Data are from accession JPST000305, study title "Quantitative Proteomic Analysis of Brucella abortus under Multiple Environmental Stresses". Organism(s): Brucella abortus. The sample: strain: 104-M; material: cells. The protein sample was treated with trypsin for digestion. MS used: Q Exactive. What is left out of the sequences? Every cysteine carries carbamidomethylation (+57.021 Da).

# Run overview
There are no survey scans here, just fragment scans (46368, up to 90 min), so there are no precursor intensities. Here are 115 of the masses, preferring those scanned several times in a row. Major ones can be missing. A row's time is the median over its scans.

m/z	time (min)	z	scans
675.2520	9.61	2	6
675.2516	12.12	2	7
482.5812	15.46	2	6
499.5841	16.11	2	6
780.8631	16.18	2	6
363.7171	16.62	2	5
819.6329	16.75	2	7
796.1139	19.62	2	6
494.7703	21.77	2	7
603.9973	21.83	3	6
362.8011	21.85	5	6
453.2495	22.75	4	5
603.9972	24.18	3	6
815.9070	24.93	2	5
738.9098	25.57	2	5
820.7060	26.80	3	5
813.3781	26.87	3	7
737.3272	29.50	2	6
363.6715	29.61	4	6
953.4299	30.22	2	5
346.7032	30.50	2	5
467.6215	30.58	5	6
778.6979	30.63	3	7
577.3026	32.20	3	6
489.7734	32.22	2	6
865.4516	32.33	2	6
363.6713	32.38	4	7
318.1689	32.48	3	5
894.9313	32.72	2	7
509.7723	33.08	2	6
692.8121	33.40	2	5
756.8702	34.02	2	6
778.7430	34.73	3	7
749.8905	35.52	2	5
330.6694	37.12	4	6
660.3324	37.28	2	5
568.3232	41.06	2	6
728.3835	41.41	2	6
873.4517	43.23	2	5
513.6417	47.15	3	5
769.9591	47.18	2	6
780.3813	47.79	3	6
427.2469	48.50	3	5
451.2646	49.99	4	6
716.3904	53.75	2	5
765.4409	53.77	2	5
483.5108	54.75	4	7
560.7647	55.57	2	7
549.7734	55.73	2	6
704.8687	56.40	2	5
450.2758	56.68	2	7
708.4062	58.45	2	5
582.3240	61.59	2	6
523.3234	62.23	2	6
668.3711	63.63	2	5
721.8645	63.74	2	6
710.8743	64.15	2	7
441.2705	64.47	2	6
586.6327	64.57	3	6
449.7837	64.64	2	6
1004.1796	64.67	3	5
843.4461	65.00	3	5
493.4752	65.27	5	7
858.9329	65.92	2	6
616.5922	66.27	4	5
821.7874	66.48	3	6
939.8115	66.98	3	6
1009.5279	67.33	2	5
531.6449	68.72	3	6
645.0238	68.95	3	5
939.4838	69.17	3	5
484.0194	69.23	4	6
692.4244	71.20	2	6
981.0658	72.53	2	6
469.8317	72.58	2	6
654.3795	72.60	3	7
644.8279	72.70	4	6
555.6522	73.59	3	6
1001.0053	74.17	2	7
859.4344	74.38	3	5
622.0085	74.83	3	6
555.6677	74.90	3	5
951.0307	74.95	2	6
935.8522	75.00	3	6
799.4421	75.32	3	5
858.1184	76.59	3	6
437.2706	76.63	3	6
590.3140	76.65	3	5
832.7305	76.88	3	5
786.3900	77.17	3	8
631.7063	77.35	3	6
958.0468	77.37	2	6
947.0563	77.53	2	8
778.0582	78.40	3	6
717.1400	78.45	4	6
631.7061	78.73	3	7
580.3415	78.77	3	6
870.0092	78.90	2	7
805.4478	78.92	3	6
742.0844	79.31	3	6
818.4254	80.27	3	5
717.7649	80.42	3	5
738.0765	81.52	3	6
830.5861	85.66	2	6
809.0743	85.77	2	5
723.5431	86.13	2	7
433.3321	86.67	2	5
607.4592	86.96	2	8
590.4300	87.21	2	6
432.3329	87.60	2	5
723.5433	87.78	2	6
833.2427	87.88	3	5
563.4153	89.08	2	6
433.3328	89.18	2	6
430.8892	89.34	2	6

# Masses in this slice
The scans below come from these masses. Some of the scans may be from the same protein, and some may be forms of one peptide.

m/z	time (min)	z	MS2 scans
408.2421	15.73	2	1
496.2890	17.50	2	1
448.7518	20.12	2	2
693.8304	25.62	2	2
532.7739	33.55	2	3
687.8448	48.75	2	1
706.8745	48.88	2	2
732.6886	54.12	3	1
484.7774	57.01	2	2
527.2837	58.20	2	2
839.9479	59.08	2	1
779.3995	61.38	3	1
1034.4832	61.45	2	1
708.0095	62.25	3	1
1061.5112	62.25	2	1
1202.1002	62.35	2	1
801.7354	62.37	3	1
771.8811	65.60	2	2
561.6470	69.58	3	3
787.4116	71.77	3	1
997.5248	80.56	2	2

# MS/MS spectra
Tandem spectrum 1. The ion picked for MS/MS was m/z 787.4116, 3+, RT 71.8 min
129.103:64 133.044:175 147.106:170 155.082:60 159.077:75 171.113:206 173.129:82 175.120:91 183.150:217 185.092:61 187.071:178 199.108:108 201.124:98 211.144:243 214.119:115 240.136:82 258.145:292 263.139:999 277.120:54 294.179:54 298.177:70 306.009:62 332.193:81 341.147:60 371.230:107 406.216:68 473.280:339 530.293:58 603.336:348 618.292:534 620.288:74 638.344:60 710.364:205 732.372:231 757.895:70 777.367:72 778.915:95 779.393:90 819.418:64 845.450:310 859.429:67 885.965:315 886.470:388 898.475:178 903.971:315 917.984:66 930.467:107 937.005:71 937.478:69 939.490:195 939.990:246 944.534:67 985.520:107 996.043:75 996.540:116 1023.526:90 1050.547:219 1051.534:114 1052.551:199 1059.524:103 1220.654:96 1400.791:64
Peak assignments: no ion series assigned
Peptide matches: unassigned

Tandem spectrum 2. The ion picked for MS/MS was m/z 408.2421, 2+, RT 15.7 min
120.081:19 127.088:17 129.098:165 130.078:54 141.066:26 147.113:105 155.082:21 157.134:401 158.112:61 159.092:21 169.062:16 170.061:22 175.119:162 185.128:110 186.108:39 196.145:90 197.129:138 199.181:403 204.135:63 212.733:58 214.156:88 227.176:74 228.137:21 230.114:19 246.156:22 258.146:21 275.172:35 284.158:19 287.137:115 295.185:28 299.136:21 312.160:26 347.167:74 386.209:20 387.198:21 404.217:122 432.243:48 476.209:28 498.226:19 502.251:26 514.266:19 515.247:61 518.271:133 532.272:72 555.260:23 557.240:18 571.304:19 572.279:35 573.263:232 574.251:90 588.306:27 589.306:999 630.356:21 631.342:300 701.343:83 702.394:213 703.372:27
Peak assignments: {"y1": 175.119, "y2": 246.156, "y5": 518.271, "y6": 589.306, "y7": 702.394, "b2": 227.176, "y4-H2O": 386.209, "y4-NH3": 387.198, "y6-H2O": 571.304, "y6-NH3": 572.279, "a2": 199.181, "internal IA-CO": 157.134, "internal IA": 185.128, "internal TGA": 230.114, "internal ANT": 287.137}
Peptide matches:
  IIANTGAR - confident, 99%

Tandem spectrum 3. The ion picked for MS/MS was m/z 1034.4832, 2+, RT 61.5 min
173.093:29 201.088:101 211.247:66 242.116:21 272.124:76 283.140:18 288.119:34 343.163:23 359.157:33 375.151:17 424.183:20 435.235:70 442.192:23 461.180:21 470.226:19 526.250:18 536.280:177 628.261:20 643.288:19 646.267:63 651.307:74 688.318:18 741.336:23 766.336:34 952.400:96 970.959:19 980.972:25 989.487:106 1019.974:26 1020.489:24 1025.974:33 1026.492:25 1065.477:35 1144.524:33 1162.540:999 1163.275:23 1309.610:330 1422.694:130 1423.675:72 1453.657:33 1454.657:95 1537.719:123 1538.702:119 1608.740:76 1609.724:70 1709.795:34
Peak assignments: {"y3": 435.235, "y4": 536.280, "y5": 651.307, "y6": 766.336, "y8": 952.400, "y9": 1065.477, "y10": 1162.540, "y11": 1309.610, "y12": 1422.694, "y13": 1537.719, "y14": 1608.740, "y15": 1709.795, "b2": 201.088, "b3": 272.124, "b4": 359.157, "b7": 646.267, "y10-H2O": 1144.524, "b5-H2O": 442.192, "b7-H2O": 628.261, "b8-H2O": 741.336, "a2": 173.093, "precursor-NH3^2+": 1025.974, "internal EAS": 288.119, "internal STAD": 375.151}
Peptide matches:
  AEASTADLFPLGEDDTPYR - confident, 99%

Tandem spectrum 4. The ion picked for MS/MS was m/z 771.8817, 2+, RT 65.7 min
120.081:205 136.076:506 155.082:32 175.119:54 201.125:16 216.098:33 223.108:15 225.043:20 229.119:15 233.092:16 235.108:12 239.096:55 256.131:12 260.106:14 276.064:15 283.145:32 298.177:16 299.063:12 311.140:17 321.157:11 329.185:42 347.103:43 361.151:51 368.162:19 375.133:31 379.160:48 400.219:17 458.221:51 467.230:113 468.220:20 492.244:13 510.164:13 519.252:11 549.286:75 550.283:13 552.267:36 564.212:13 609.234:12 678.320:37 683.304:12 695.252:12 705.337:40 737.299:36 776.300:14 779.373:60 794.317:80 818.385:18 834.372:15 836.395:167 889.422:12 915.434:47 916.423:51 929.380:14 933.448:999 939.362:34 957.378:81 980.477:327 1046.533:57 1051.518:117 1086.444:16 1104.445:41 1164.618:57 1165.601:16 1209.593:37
Peak assignments: {"y4": 552.267, "y5": 683.304, "y8": 980.477, "y9": 1051.518, "y10": 1164.618, "b3": 379.160, "b4": 492.244, "b2-H2O": 233.092, "b3-H2O": 361.151, "a2": 223.108, "internal PLS": 298.177, "internal SQL": 329.185, "internal SQLA": 400.219, "imm. F": 120.081, "imm. Y": 136.076}
Peptide matches:
  YSQLAPLSMFEEK - fairly confident, 90%
Looks chimeric with: VCDAYGAGYFYIPGTETCLR (3+), giving y1 175.119, b2 260.106, b3 375.133, b5 609.234, y5 678.320, y6 779.373, b8 794.317, y7 836.395, y8 933.448, b9 957.378, y9 1046.533, b10 1104.445, y10 1209.593

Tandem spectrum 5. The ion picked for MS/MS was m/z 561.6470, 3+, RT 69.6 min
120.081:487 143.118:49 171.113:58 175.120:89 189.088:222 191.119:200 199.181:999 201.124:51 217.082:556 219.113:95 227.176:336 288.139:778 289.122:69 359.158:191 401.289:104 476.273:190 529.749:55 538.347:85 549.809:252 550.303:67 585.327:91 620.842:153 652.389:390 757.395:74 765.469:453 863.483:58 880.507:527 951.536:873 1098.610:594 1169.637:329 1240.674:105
Peak assignments: {"y1": 175.120, "y3": 401.289, "y4": 538.347, "y5": 652.389, "y6": 765.469, "y7": 880.507, "y8": 951.536, "y8^2+": 476.273, "y9": 1098.610, "y9^2+": 549.809, "y10": 1169.637, "y11": 1240.674, "y11^2+": 620.842, "b2": 227.176, "b6": 585.327, "y7-NH3": 863.483, "a2": 199.181, "internal SE-CO": 189.088, "internal AF-CO": 191.119, "internal LS": 201.124, "internal SE": 217.082, "internal AF": 219.113, "internal SEAA": 359.158, "imm. F": 120.081}
Peptide matches:
  LLSEAAFADINHLLR - confident, 99%

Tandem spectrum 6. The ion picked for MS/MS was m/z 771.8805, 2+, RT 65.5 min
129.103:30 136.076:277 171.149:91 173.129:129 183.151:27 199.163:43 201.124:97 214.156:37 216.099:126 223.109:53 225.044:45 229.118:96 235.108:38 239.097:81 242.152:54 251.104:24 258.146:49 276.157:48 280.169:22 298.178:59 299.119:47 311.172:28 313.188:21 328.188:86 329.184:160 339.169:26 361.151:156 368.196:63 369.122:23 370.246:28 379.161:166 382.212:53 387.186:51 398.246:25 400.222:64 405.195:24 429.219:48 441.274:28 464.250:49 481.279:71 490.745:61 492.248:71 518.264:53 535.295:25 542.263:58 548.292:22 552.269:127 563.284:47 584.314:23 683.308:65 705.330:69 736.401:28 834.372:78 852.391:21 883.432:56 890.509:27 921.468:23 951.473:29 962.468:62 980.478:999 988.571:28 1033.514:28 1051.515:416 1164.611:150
The same precursor as scan 4 and at about the same time. Shared peaks include scan 4's b3, b4, y4, y5, y8, y9 and y10.
Peak assignments: {"y2": 276.157, "y3": 405.195, "y4": 552.269, "y5": 683.308, "y7": 883.432, "y8": 980.478, "y8^2+": 490.745, "y9": 1051.515, "y10": 1164.611, "b2": 251.104, "b3": 379.161, "b4": 492.248, "b5": 563.284, "y1-H2O": 129.103, "y2-H2O": 258.146, "y3-H2O": 387.186, "y8-H2O": 962.468, "y9-H2O": 1033.514, "b3-H2O": 361.151, "a2": 223.109, "a4": 464.250, "internal LS-CO": 173.129, "internal LS": 201.124, "internal QL-CO": 214.156, "internal SQ": 216.099, "internal QL": 242.152, "internal PLS-H2O": 280.169, "internal PLS": 298.178, "internal SQL-H2O": 311.172, "internal QLA": 313.188, "internal SQL": 329.184, "internal SQLA": 400.222, "internal PLSM": 429.219, "internal PLSMFE": 705.330, "imm. Y": 136.076}
Peptide matches:
  YSQLAPLSMFEEK - confident, 99%

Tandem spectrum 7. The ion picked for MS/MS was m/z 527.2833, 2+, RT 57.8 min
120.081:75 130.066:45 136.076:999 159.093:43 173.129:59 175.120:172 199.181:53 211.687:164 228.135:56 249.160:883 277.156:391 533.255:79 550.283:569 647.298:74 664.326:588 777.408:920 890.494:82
Peak assignments: {"y1": 175.120, "y4": 550.283, "y5": 664.326, "y6": 777.408, "y7": 890.494, "b2": 277.156, "y4-NH3": 533.255, "y5-NH3": 647.298, "a2": 249.160, "internal IN": 228.135, "imm. F": 120.081, "imm. Y": 136.076}
Peptide matches:
  YLINPMFR - confident, 99%

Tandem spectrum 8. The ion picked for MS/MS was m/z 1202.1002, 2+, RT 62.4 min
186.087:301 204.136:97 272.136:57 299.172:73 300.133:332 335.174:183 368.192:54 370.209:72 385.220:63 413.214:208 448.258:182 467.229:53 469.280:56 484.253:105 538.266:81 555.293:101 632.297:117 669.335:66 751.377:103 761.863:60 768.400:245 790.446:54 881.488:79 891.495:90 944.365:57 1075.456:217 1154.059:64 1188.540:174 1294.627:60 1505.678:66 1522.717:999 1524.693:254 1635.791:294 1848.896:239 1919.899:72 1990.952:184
Peak assignments: {"y2": 204.136, "y3": 335.174, "y4": 448.258, "y8": 790.446, "y9": 891.495, "y12": 1294.627, "y14": 1522.717, "y14^2+": 761.863, "y15": 1635.791, "y18": 1848.896, "y20": 1990.952, "b2": 186.087, "b3": 300.133, "b4": 413.214, "b5": 484.253, "b6": 555.293, "b8": 669.335, "b9": 768.400, "b10": 881.488, "y14-NH3": 1505.678, "b5-NH3": 467.229, "b6-NH3": 538.266, "b9-NH3": 751.377, "a3": 272.136, "a4": 385.220, "internal ANI": 299.172, "internal ANIA": 370.209}
Peptide matches:
  NANIAAGGVLPMCQDTGTAIIMGK - confident, 99%

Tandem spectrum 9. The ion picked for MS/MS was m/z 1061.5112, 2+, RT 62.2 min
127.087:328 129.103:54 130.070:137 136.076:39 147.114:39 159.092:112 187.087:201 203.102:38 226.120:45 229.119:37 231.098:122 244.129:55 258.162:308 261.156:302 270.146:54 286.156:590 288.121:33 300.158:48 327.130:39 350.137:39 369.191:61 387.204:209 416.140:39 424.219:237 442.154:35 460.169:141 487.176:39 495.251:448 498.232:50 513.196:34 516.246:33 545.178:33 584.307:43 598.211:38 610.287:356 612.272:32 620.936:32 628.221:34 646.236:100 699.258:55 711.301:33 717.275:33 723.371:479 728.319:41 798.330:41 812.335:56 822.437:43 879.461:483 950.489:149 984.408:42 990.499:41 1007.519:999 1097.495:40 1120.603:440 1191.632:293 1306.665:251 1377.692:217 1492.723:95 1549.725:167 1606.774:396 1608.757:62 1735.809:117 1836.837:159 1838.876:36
Peak assignments: {"y1": 147.114, "y2": 261.156, "y3": 424.219, "y4": 495.251, "y5": 610.287, "y6": 723.371, "y7": 822.437, "y8": 879.461, "y9": 950.489, "y10": 1007.519, "y11": 1120.603, "y12": 1191.632, "y13": 1306.665, "y14": 1377.692, "y15": 1492.723, "y16": 1549.725, "y17": 1606.774, "y18": 1735.809, "y19": 1836.837, "b2": 286.156, "b3": 387.204, "b4": 516.246, "y1-H2O": 129.103, "y2-NH3": 244.129, "y10-NH3": 990.499, "b3-H2O": 369.191, "b4-H2O": 498.232, "b6-H2O": 612.272, "b8-H2O": 798.330, "b10-H2O": 984.408, "b11-H2O": 1097.495, "a2": 258.162, "internal TE-CO": 203.102, "internal LD": 229.119, "internal TE": 231.098, "internal TEG": 288.121, "internal DAL": 300.158, "internal DAY": 350.137, "imm. Y": 136.076, "imm. W": 159.092}
Peptide matches:
  VWTEGGDADALGAGVLDAYNK - confident, 99%

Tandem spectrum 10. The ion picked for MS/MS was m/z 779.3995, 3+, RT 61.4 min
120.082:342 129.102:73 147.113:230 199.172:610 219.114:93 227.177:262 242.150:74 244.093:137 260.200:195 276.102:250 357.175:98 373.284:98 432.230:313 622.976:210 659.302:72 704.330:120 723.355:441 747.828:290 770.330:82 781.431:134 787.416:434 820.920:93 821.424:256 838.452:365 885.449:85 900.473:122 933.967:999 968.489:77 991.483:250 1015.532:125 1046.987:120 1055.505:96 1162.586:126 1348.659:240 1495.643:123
Peak assignments: {"y1": 147.113, "y2": 260.200, "y3": 373.284, "y14^2+": 820.920, "y15^2+": 885.449, "y16^2+": 933.967, "y17^2+": 991.483, "y18^2+": 1055.505, "b2": 227.177, "y1-H2O": 129.102, "y18-NH3^2+": 1046.987, "internal LQD": 357.175, "imm. F": 120.082}
Peptide matches:
  ILQDPEATDNDRFVAYDLLK - fairly confident, 90%

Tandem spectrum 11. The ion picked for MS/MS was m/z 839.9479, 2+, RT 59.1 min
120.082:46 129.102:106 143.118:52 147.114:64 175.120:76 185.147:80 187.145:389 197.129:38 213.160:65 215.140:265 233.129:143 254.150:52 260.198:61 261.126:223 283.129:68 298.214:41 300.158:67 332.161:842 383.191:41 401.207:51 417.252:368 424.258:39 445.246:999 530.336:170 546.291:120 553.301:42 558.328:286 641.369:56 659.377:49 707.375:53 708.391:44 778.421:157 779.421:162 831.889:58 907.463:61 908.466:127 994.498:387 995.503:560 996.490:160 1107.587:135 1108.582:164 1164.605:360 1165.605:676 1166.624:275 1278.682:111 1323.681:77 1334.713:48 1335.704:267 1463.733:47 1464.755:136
Peak assignments: {"y1": 175.120, "y6": 707.375, "y7": 778.421, "y8": 907.463, "y9": 994.498, "y10": 1107.587, "y11": 1164.605, "y13": 1334.713, "y14": 1463.733, "b2": 215.140, "b4": 401.207, "b2-H2O": 197.129, "b4-H2O": 383.191, "b6-H2O": 553.301, "a2": 187.145, "internal LEG": 300.158, "y7 iso1": 779.421, "y8 iso1": 908.466, "y9 iso1": 995.503, "y10 iso1": 1108.582, "y11 iso1": 1165.605}
Peptide matches:
  TLEGLGLSEANAYAIR at M+1 - confident, 99%

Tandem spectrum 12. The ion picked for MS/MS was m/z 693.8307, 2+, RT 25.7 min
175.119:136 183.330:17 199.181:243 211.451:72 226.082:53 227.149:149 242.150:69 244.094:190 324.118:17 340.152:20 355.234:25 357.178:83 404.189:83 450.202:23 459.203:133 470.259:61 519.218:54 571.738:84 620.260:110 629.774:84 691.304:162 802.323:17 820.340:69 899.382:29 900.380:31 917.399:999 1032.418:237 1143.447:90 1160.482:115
Peak assignments: {"y1": 175.119, "y3": 404.189, "y4": 519.218, "y5": 620.260, "y6": 691.304, "y7": 820.340, "y8": 917.399, "y8^2+": 459.203, "y9": 1032.418, "y10": 1160.482, "b3": 355.234, "b4": 470.259, "y7-H2O": 802.323, "y8-H2O": 899.382, "y8-NH3": 900.380, "y8-H2O^2+": 450.202, "y10-NH3": 1143.447, "y10-H2O^2+": 571.738, "a2": 199.181, "internal LQ": 242.150, "internal QD": 244.094, "internal LQD": 357.178}
Peptide matches:
  ILQDPEATDNDR - confident, 99%

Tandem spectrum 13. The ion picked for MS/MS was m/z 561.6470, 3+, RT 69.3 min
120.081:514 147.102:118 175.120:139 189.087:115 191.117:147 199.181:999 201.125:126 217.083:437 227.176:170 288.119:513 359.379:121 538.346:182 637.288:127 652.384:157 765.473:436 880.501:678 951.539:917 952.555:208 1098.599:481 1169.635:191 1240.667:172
Same precursor as scan 5 and at about the same time. Shared peaks include that scan's y4, y5, y6, y7, y8, y9, y10 and y11.
Peak assignments: {"y1": 175.120, "y4": 538.346, "y5": 652.384, "y6": 765.473, "y7": 880.501, "y8": 951.539, "y9": 1098.599, "y10": 1169.635, "y11": 1240.667, "b2": 227.176, "a2": 199.181, "internal SE-CO": 189.087, "internal LS": 201.125, "internal SE": 217.083, "internal SEA": 288.119, "imm. F": 120.081}
Peptide matches:
  LLSEAAFADINHLLR - confident, 99%

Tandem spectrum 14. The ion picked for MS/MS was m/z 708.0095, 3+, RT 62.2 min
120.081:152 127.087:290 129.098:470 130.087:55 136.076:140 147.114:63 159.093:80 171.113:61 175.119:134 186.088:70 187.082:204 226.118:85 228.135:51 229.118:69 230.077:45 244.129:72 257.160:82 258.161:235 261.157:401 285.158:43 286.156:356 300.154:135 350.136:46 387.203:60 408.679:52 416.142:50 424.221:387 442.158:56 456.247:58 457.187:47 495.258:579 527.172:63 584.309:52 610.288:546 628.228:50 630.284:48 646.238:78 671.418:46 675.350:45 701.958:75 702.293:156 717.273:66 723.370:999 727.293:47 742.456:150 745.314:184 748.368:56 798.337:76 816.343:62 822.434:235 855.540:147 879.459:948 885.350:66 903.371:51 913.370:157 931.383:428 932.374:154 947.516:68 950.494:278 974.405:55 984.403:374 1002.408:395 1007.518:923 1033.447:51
The same neutral mass as scan 9, in a different charge state and at about the same time. Recurring here: scan 9's y3, y4, y5, y6, y7, y8, y9 and y10.
Peak assignments: {"y1": 147.114, "y2": 261.157, "y3": 424.221, "y4": 495.258, "y5": 610.288, "y6": 723.370, "y7": 822.434, "y8": 879.459, "y9": 950.494, "y10": 1007.518, "b2": 286.156, "b3": 387.203, "b6": 630.284, "b7": 745.314, "b8": 816.343, "b9": 931.383, "b10": 1002.408, "y1-NH3": 130.087, "y2-NH3": 244.129, "b8-H2O": 798.337, "b9-H2O": 913.370, "b10-H2O": 984.403, "a2": 258.161, "internal LG": 171.113, "internal GAG": 186.088, "internal AGV": 228.135, "internal LD": 229.118, "internal GGD": 230.077, "internal GAGV": 285.158, "internal DAL": 300.154, "internal DAY": 350.136, "imm. Y": 136.076, "imm. W": 159.093}
Peptide matches:
  VWTEGGDADALGAGVLDAYNK - confident, 99%

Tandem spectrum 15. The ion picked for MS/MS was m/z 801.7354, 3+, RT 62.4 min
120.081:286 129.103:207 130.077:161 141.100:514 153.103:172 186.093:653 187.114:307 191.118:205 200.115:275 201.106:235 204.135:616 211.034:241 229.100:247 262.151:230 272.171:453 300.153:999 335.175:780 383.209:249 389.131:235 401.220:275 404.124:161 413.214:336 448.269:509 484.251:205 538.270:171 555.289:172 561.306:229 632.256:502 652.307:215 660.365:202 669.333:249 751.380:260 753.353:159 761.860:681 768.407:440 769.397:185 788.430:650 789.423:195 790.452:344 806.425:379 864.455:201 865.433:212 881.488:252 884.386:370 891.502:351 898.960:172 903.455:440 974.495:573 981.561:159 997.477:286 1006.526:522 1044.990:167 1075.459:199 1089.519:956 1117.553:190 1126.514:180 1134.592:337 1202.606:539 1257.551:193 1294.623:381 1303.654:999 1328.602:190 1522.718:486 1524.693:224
The same neutral mass as scan 8, at another charge and at about the same time. Shared peaks include scan 8's b10, y2, y3, y8, y9, y12, y14 and y14^2+.
Peak assignments: {"y2": 204.135, "y3": 335.175, "y8": 790.452, "y9": 891.502, "y10": 1006.526, "y11": 1134.592, "y12": 1294.623, "y14": 1522.718, "y14^2+": 761.860, "b4": 413.214, "b5": 484.251, "b6": 555.289, "b8": 669.333, "b9": 768.407, "b10": 881.488, "y1-H2O": 129.103, "y11-NH3": 1117.553, "y14-NH3^2+": 753.353, "b6-NH3": 538.270, "b8-NH3": 652.307, "b9-NH3": 751.380, "b10-NH3": 864.455, "internal PMC": 389.131, "internal CQD": 404.124}
Peptide matches:
  NANIAAGGVLPMCQDTGTAIIMGK - confident, 99%

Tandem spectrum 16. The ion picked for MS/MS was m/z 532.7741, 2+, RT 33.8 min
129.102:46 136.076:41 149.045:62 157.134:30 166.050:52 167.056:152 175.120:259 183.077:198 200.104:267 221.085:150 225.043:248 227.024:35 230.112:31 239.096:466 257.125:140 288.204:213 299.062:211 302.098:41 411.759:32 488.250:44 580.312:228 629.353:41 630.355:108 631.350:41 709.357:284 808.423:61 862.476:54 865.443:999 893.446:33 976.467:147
Peak assignments: {"y1": 175.120, "y2": 288.204, "y4": 580.312, "y5": 709.357, "y6": 808.423, "y7": 865.443, "b2": 200.104, "b3": 257.125, "y8-H2O^2+": 488.250, "b2-NH3": 183.077, "imm. Y": 136.076}
Peptide matches:
  AQGVEYELR - confident, 99%

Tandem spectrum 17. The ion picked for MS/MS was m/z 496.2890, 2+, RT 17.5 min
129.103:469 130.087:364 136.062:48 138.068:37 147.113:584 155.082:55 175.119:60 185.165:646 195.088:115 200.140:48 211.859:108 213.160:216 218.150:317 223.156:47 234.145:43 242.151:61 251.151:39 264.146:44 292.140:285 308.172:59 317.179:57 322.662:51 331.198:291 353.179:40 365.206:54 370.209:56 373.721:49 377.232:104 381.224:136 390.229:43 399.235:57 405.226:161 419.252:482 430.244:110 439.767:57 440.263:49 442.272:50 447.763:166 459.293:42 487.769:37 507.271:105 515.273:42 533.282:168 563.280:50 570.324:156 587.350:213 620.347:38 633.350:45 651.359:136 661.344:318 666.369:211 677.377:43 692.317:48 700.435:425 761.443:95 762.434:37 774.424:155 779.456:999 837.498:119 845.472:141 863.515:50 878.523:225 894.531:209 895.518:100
Peak assignments: {"y1": 147.113, "y2": 218.150, "y4": 459.293, "y5": 587.350, "y6": 700.435, "y7": 837.498, "y7^2+": 419.252, "y8": 894.531, "y8^2+": 447.763, "b2": 155.082, "b3": 292.140, "b4": 405.226, "b5": 533.282, "b6": 661.344, "b7": 774.424, "b8": 845.472, "y1-H2O": 129.103, "y1-NH3": 130.087, "y2-H2O": 200.140, "y4-NH3": 442.272, "y5-NH3": 570.324, "b5-H2O": 515.273, "b6-NH3^2+": 322.662, "a3": 264.146, "a4": 377.232, "a6": 633.350, "precursor-NH3^2+": 487.769, "internal GH": 195.088, "internal HL-CO": 223.156, "internal LQ": 242.151, "internal HL": 251.151, "internal GHL": 308.172, "internal LQQ": 370.209, "internal HLQQ": 507.271}
Peptide matches:
  PGHLQQLAK - confident, 99%

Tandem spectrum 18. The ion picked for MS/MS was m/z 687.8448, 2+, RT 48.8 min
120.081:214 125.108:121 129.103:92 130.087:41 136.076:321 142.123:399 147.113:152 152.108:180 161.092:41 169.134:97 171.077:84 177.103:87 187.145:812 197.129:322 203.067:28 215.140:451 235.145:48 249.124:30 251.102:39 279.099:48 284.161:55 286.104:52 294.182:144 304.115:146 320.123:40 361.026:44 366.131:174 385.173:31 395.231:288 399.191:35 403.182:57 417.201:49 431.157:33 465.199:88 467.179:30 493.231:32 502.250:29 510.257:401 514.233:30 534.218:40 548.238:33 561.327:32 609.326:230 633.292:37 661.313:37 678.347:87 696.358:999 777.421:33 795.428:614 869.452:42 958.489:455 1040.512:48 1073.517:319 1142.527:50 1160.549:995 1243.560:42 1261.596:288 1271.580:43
Peak assignments: {"y1": 147.113, "y2": 294.182, "y3": 395.231, "y4": 510.257, "y5": 609.326, "y6": 696.358, "y7": 795.428, "y8": 958.489, "y9": 1073.517, "y10": 1160.549, "y11": 1261.596, "b2": 215.140, "b4": 417.201, "y1-H2O": 129.103, "y1-NH3": 130.087, "y4-NH3": 493.231, "y6-H2O": 678.347, "y7-H2O": 777.421, "b2-H2O": 197.129, "b3-H2O": 284.161, "b4-H2O": 399.191, "a2": 187.145, "internal SD": 203.067, "internal TF": 249.124, "internal DY-CO": 251.102, "internal DY": 279.099, "internal TSD-H2O": 286.104, "internal TSD": 304.115, "internal SDY": 366.131, "internal SVDT": 403.182, "internal SDYV": 465.199, "internal TSDY": 467.179, "imm. F": 120.081, "imm. Y": 136.076}
Peptide matches:
  LTSDYVSVDTFK - confident, 99%

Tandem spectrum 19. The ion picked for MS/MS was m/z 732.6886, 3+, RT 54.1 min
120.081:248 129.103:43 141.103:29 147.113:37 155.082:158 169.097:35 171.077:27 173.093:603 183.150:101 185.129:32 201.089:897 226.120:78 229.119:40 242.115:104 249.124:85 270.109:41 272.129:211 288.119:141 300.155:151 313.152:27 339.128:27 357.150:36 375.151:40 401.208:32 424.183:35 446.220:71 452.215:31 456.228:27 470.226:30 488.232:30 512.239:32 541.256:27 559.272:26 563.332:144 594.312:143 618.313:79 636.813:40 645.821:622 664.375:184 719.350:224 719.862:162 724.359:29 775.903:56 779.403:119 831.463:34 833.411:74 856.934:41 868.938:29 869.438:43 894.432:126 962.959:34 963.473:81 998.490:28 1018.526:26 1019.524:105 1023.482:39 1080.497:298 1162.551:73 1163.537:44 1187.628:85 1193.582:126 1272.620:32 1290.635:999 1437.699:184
Compared with scan 3, the neutral mass is about 128.09 Da heavier. Shared peaks include that scan's b2 and b3. Shifted by that mass: scan 3's y3 to 563.332 (y4 here), y4 to 664.375 (y5 here), y5 to 779.403 (y6 here), y6 to 894.432 (y7 here), y8 to 1080.497 (y9 here).
Peak assignments: {"y1": 147.113, "y4": 563.332, "y5": 664.375, "y6": 779.403, "y7": 894.432, "y8": 1023.482, "y8^2+": 512.239, "y9": 1080.497, "y10": 1193.582, "y11": 1290.635, "y11^2+": 645.821, "y12": 1437.699, "y12^2+": 719.350, "y13^2+": 775.903, "y14^2+": 833.411, "y15^2+": 868.938, "y17^2+": 962.959, "y18^2+": 998.490, "b2": 201.089, "b3": 272.129, "y1-H2O": 129.103, "y11-H2O": 1272.620, "y11-H2O^2+": 636.813, "a2": 173.093, "internal DL": 229.119, "internal EAS-H2O": 270.109, "internal EAS": 288.119, "internal ADL": 300.155, "internal STAD": 375.151, "imm. F": 120.081, "y15^2+ iso1": 869.438}
Peptide matches:
  AEASTADLFPLGEDDTPYRK - confident, 99%

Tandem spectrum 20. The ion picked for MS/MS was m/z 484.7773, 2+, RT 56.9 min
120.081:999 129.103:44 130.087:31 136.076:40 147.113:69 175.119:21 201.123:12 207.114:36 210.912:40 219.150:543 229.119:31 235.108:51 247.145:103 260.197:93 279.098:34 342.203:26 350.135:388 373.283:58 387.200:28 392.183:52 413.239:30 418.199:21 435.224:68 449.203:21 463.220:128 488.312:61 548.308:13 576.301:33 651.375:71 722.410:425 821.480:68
Compared with scan 10, this peptide measures about 1367.64 Da lighter. Recurring here: scan 10's y1, y2 and y3.
Peak assignments: {"y1": 147.113, "y2": 260.197, "y3": 373.283, "y4": 488.312, "y5": 651.375, "y6": 722.410, "y7": 821.480, "b2": 247.145, "y1-H2O": 129.103, "y1-NH3": 130.087, "a2": 219.150, "internal DL-CO": 201.123, "internal AY-CO": 207.114, "internal DL": 229.119, "internal AY": 235.108, "internal YD": 279.098, "internal DLL": 342.203, "internal AYD": 350.135, "internal YDL": 392.183, "internal VAYD": 449.203, "internal AYDL": 463.220, "imm. F": 120.081, "imm. Y": 136.076}
Peptide matches:
  FVAYDLLK - confident, 99%

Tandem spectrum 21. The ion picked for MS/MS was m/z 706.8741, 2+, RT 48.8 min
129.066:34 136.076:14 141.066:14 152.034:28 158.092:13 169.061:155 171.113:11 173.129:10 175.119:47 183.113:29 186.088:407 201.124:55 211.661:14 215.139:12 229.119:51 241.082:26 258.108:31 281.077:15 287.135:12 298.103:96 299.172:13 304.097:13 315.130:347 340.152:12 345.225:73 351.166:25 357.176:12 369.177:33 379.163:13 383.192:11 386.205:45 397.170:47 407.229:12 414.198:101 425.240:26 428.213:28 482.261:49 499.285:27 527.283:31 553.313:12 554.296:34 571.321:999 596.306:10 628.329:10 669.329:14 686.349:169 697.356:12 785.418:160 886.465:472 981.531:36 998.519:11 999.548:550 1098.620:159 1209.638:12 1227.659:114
Peak assignments: {"y1": 175.119, "y3": 345.225, "y5": 571.321, "y6": 686.349, "y7": 785.418, "y8": 886.465, "y9": 999.548, "y10": 1098.620, "y11": 1227.659, "b2": 186.088, "b3": 315.130, "b4": 414.198, "b5": 527.283, "b6": 628.329, "y5-H2O": 553.313, "y5-NH3": 554.296, "y9-H2O": 981.531, "b2-NH3": 169.061, "b3-NH3": 298.103, "b4-NH3": 397.170, "a2": 158.092, "a3": 287.135, "a4": 386.205, "a5": 499.285, "internal GL": 171.113, "internal TV-CO": 173.129, "internal TV-H2O": 183.113, "internal TV": 201.124, "internal LT": 215.139, "internal EV": 229.119, "internal QE": 258.108, "internal QEV": 357.176}
Peptide matches:
  GQEVLTVDPEGLR - confident, 99%

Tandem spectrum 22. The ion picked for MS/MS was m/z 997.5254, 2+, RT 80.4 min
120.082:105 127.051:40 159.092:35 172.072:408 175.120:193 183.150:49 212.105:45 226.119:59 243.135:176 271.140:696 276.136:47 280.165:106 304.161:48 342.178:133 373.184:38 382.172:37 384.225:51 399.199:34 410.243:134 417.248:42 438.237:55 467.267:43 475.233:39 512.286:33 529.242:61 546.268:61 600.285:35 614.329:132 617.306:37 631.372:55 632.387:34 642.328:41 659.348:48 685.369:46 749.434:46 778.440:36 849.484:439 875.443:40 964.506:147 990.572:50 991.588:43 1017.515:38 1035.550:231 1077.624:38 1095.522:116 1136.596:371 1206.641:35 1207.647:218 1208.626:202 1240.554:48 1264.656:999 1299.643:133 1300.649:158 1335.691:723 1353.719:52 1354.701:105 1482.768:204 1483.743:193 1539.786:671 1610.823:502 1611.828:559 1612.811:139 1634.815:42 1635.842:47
Peak assignments: no ion series assigned
Peptide matches: unidentified

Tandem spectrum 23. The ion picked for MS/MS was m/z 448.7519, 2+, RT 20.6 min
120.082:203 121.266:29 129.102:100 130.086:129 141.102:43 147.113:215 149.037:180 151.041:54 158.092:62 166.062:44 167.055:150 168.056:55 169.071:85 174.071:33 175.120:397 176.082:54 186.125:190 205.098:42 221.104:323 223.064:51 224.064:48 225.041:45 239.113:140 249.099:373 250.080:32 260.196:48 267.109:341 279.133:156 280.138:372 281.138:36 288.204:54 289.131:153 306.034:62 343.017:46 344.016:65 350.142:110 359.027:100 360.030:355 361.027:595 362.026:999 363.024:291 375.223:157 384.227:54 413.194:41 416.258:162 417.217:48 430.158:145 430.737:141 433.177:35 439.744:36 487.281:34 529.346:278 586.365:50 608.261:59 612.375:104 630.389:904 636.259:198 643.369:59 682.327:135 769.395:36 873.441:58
Peak assignments: {"y1": 175.120, "y2": 288.204, "y3": 416.258, "y4": 529.346, "y5": 630.389, "y6^2+": 384.227, "b2": 267.109, "y1-NH3": 158.092, "y5-H2O": 612.375, "y6-H2O^2+": 375.223, "b2-H2O": 249.099, "b3-H2O": 350.142, "a2": 239.113, "precursor-H2O^2+": 439.744}
Peptide matches:
  EHTLQLR - confident, 99%

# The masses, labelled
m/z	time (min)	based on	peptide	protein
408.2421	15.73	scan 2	IIANTGAR	Hypothetical lutathione-regulated potassium-efflux system protein (Q579N5)
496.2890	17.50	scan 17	PGHLQQLAK	fumB
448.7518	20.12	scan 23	EHTLQLR	Hypothetical lutathione-regulated potassium-efflux system protein (Q579N5)
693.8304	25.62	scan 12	ILQDPEATDNDR	fumB
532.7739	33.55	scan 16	AQGVEYELR	Hypothetical lutathione-regulated potassium-efflux system protein (Q579N5)
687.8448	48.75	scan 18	LTSDYVSVDTFK	fumB
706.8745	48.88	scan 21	GQEVLTVDPEGLR	fumB
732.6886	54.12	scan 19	AEASTADLFPLGEDDTPYRK	fumB
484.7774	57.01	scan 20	FVAYDLLK	fumB
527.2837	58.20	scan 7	YLINPMFR	Hypothetical lutathione-regulated potassium-efflux system protein (Q579N5)
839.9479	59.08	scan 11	TLEGLGLSEANAYAIR at M+1	Hypothetical lutathione-regulated potassium-efflux system protein (Q579N5)
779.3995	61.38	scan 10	ILQDPEATDNDRFVAYDLLK	fumB
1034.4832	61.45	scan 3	AEASTADLFPLGEDDTPYR	fumB
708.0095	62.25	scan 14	VWTEGGDADALGAGVLDAYNK	fumB
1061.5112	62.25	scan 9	VWTEGGDADALGAGVLDAYNK	fumB
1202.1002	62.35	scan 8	NANIAAGGVLPMCQDTGTAIIMGK	fumB
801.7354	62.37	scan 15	NANIAAGGVLPMCQDTGTAIIMGK	fumB
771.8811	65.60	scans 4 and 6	YSQLAPLSMFEEK	fumB
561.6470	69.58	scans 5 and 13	LLSEAAFADINHLLR	fumB
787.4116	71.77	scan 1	unlabelled	-
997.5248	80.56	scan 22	unlabelled	-

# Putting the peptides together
- Scans 2, 7, 11, 16 and 23: 5 peptides of Hypothetical lutathione-regulated potassium-efflux system protein (BruAb2_0206, Q579N5). These scans cover residues 202-217, 502-517 and 530-545 of its 614 residues.
- Scans 3, 4, 5, 6, 8, 9, 10, 12, 13, 14, 15, 17, 18, 19, 20 and 21: 12 peptides of Fumarate hydratase class I (fumB, Q57DG1). These scans cover residues 2-114, 119-139 and 144-156 of its 539 residues.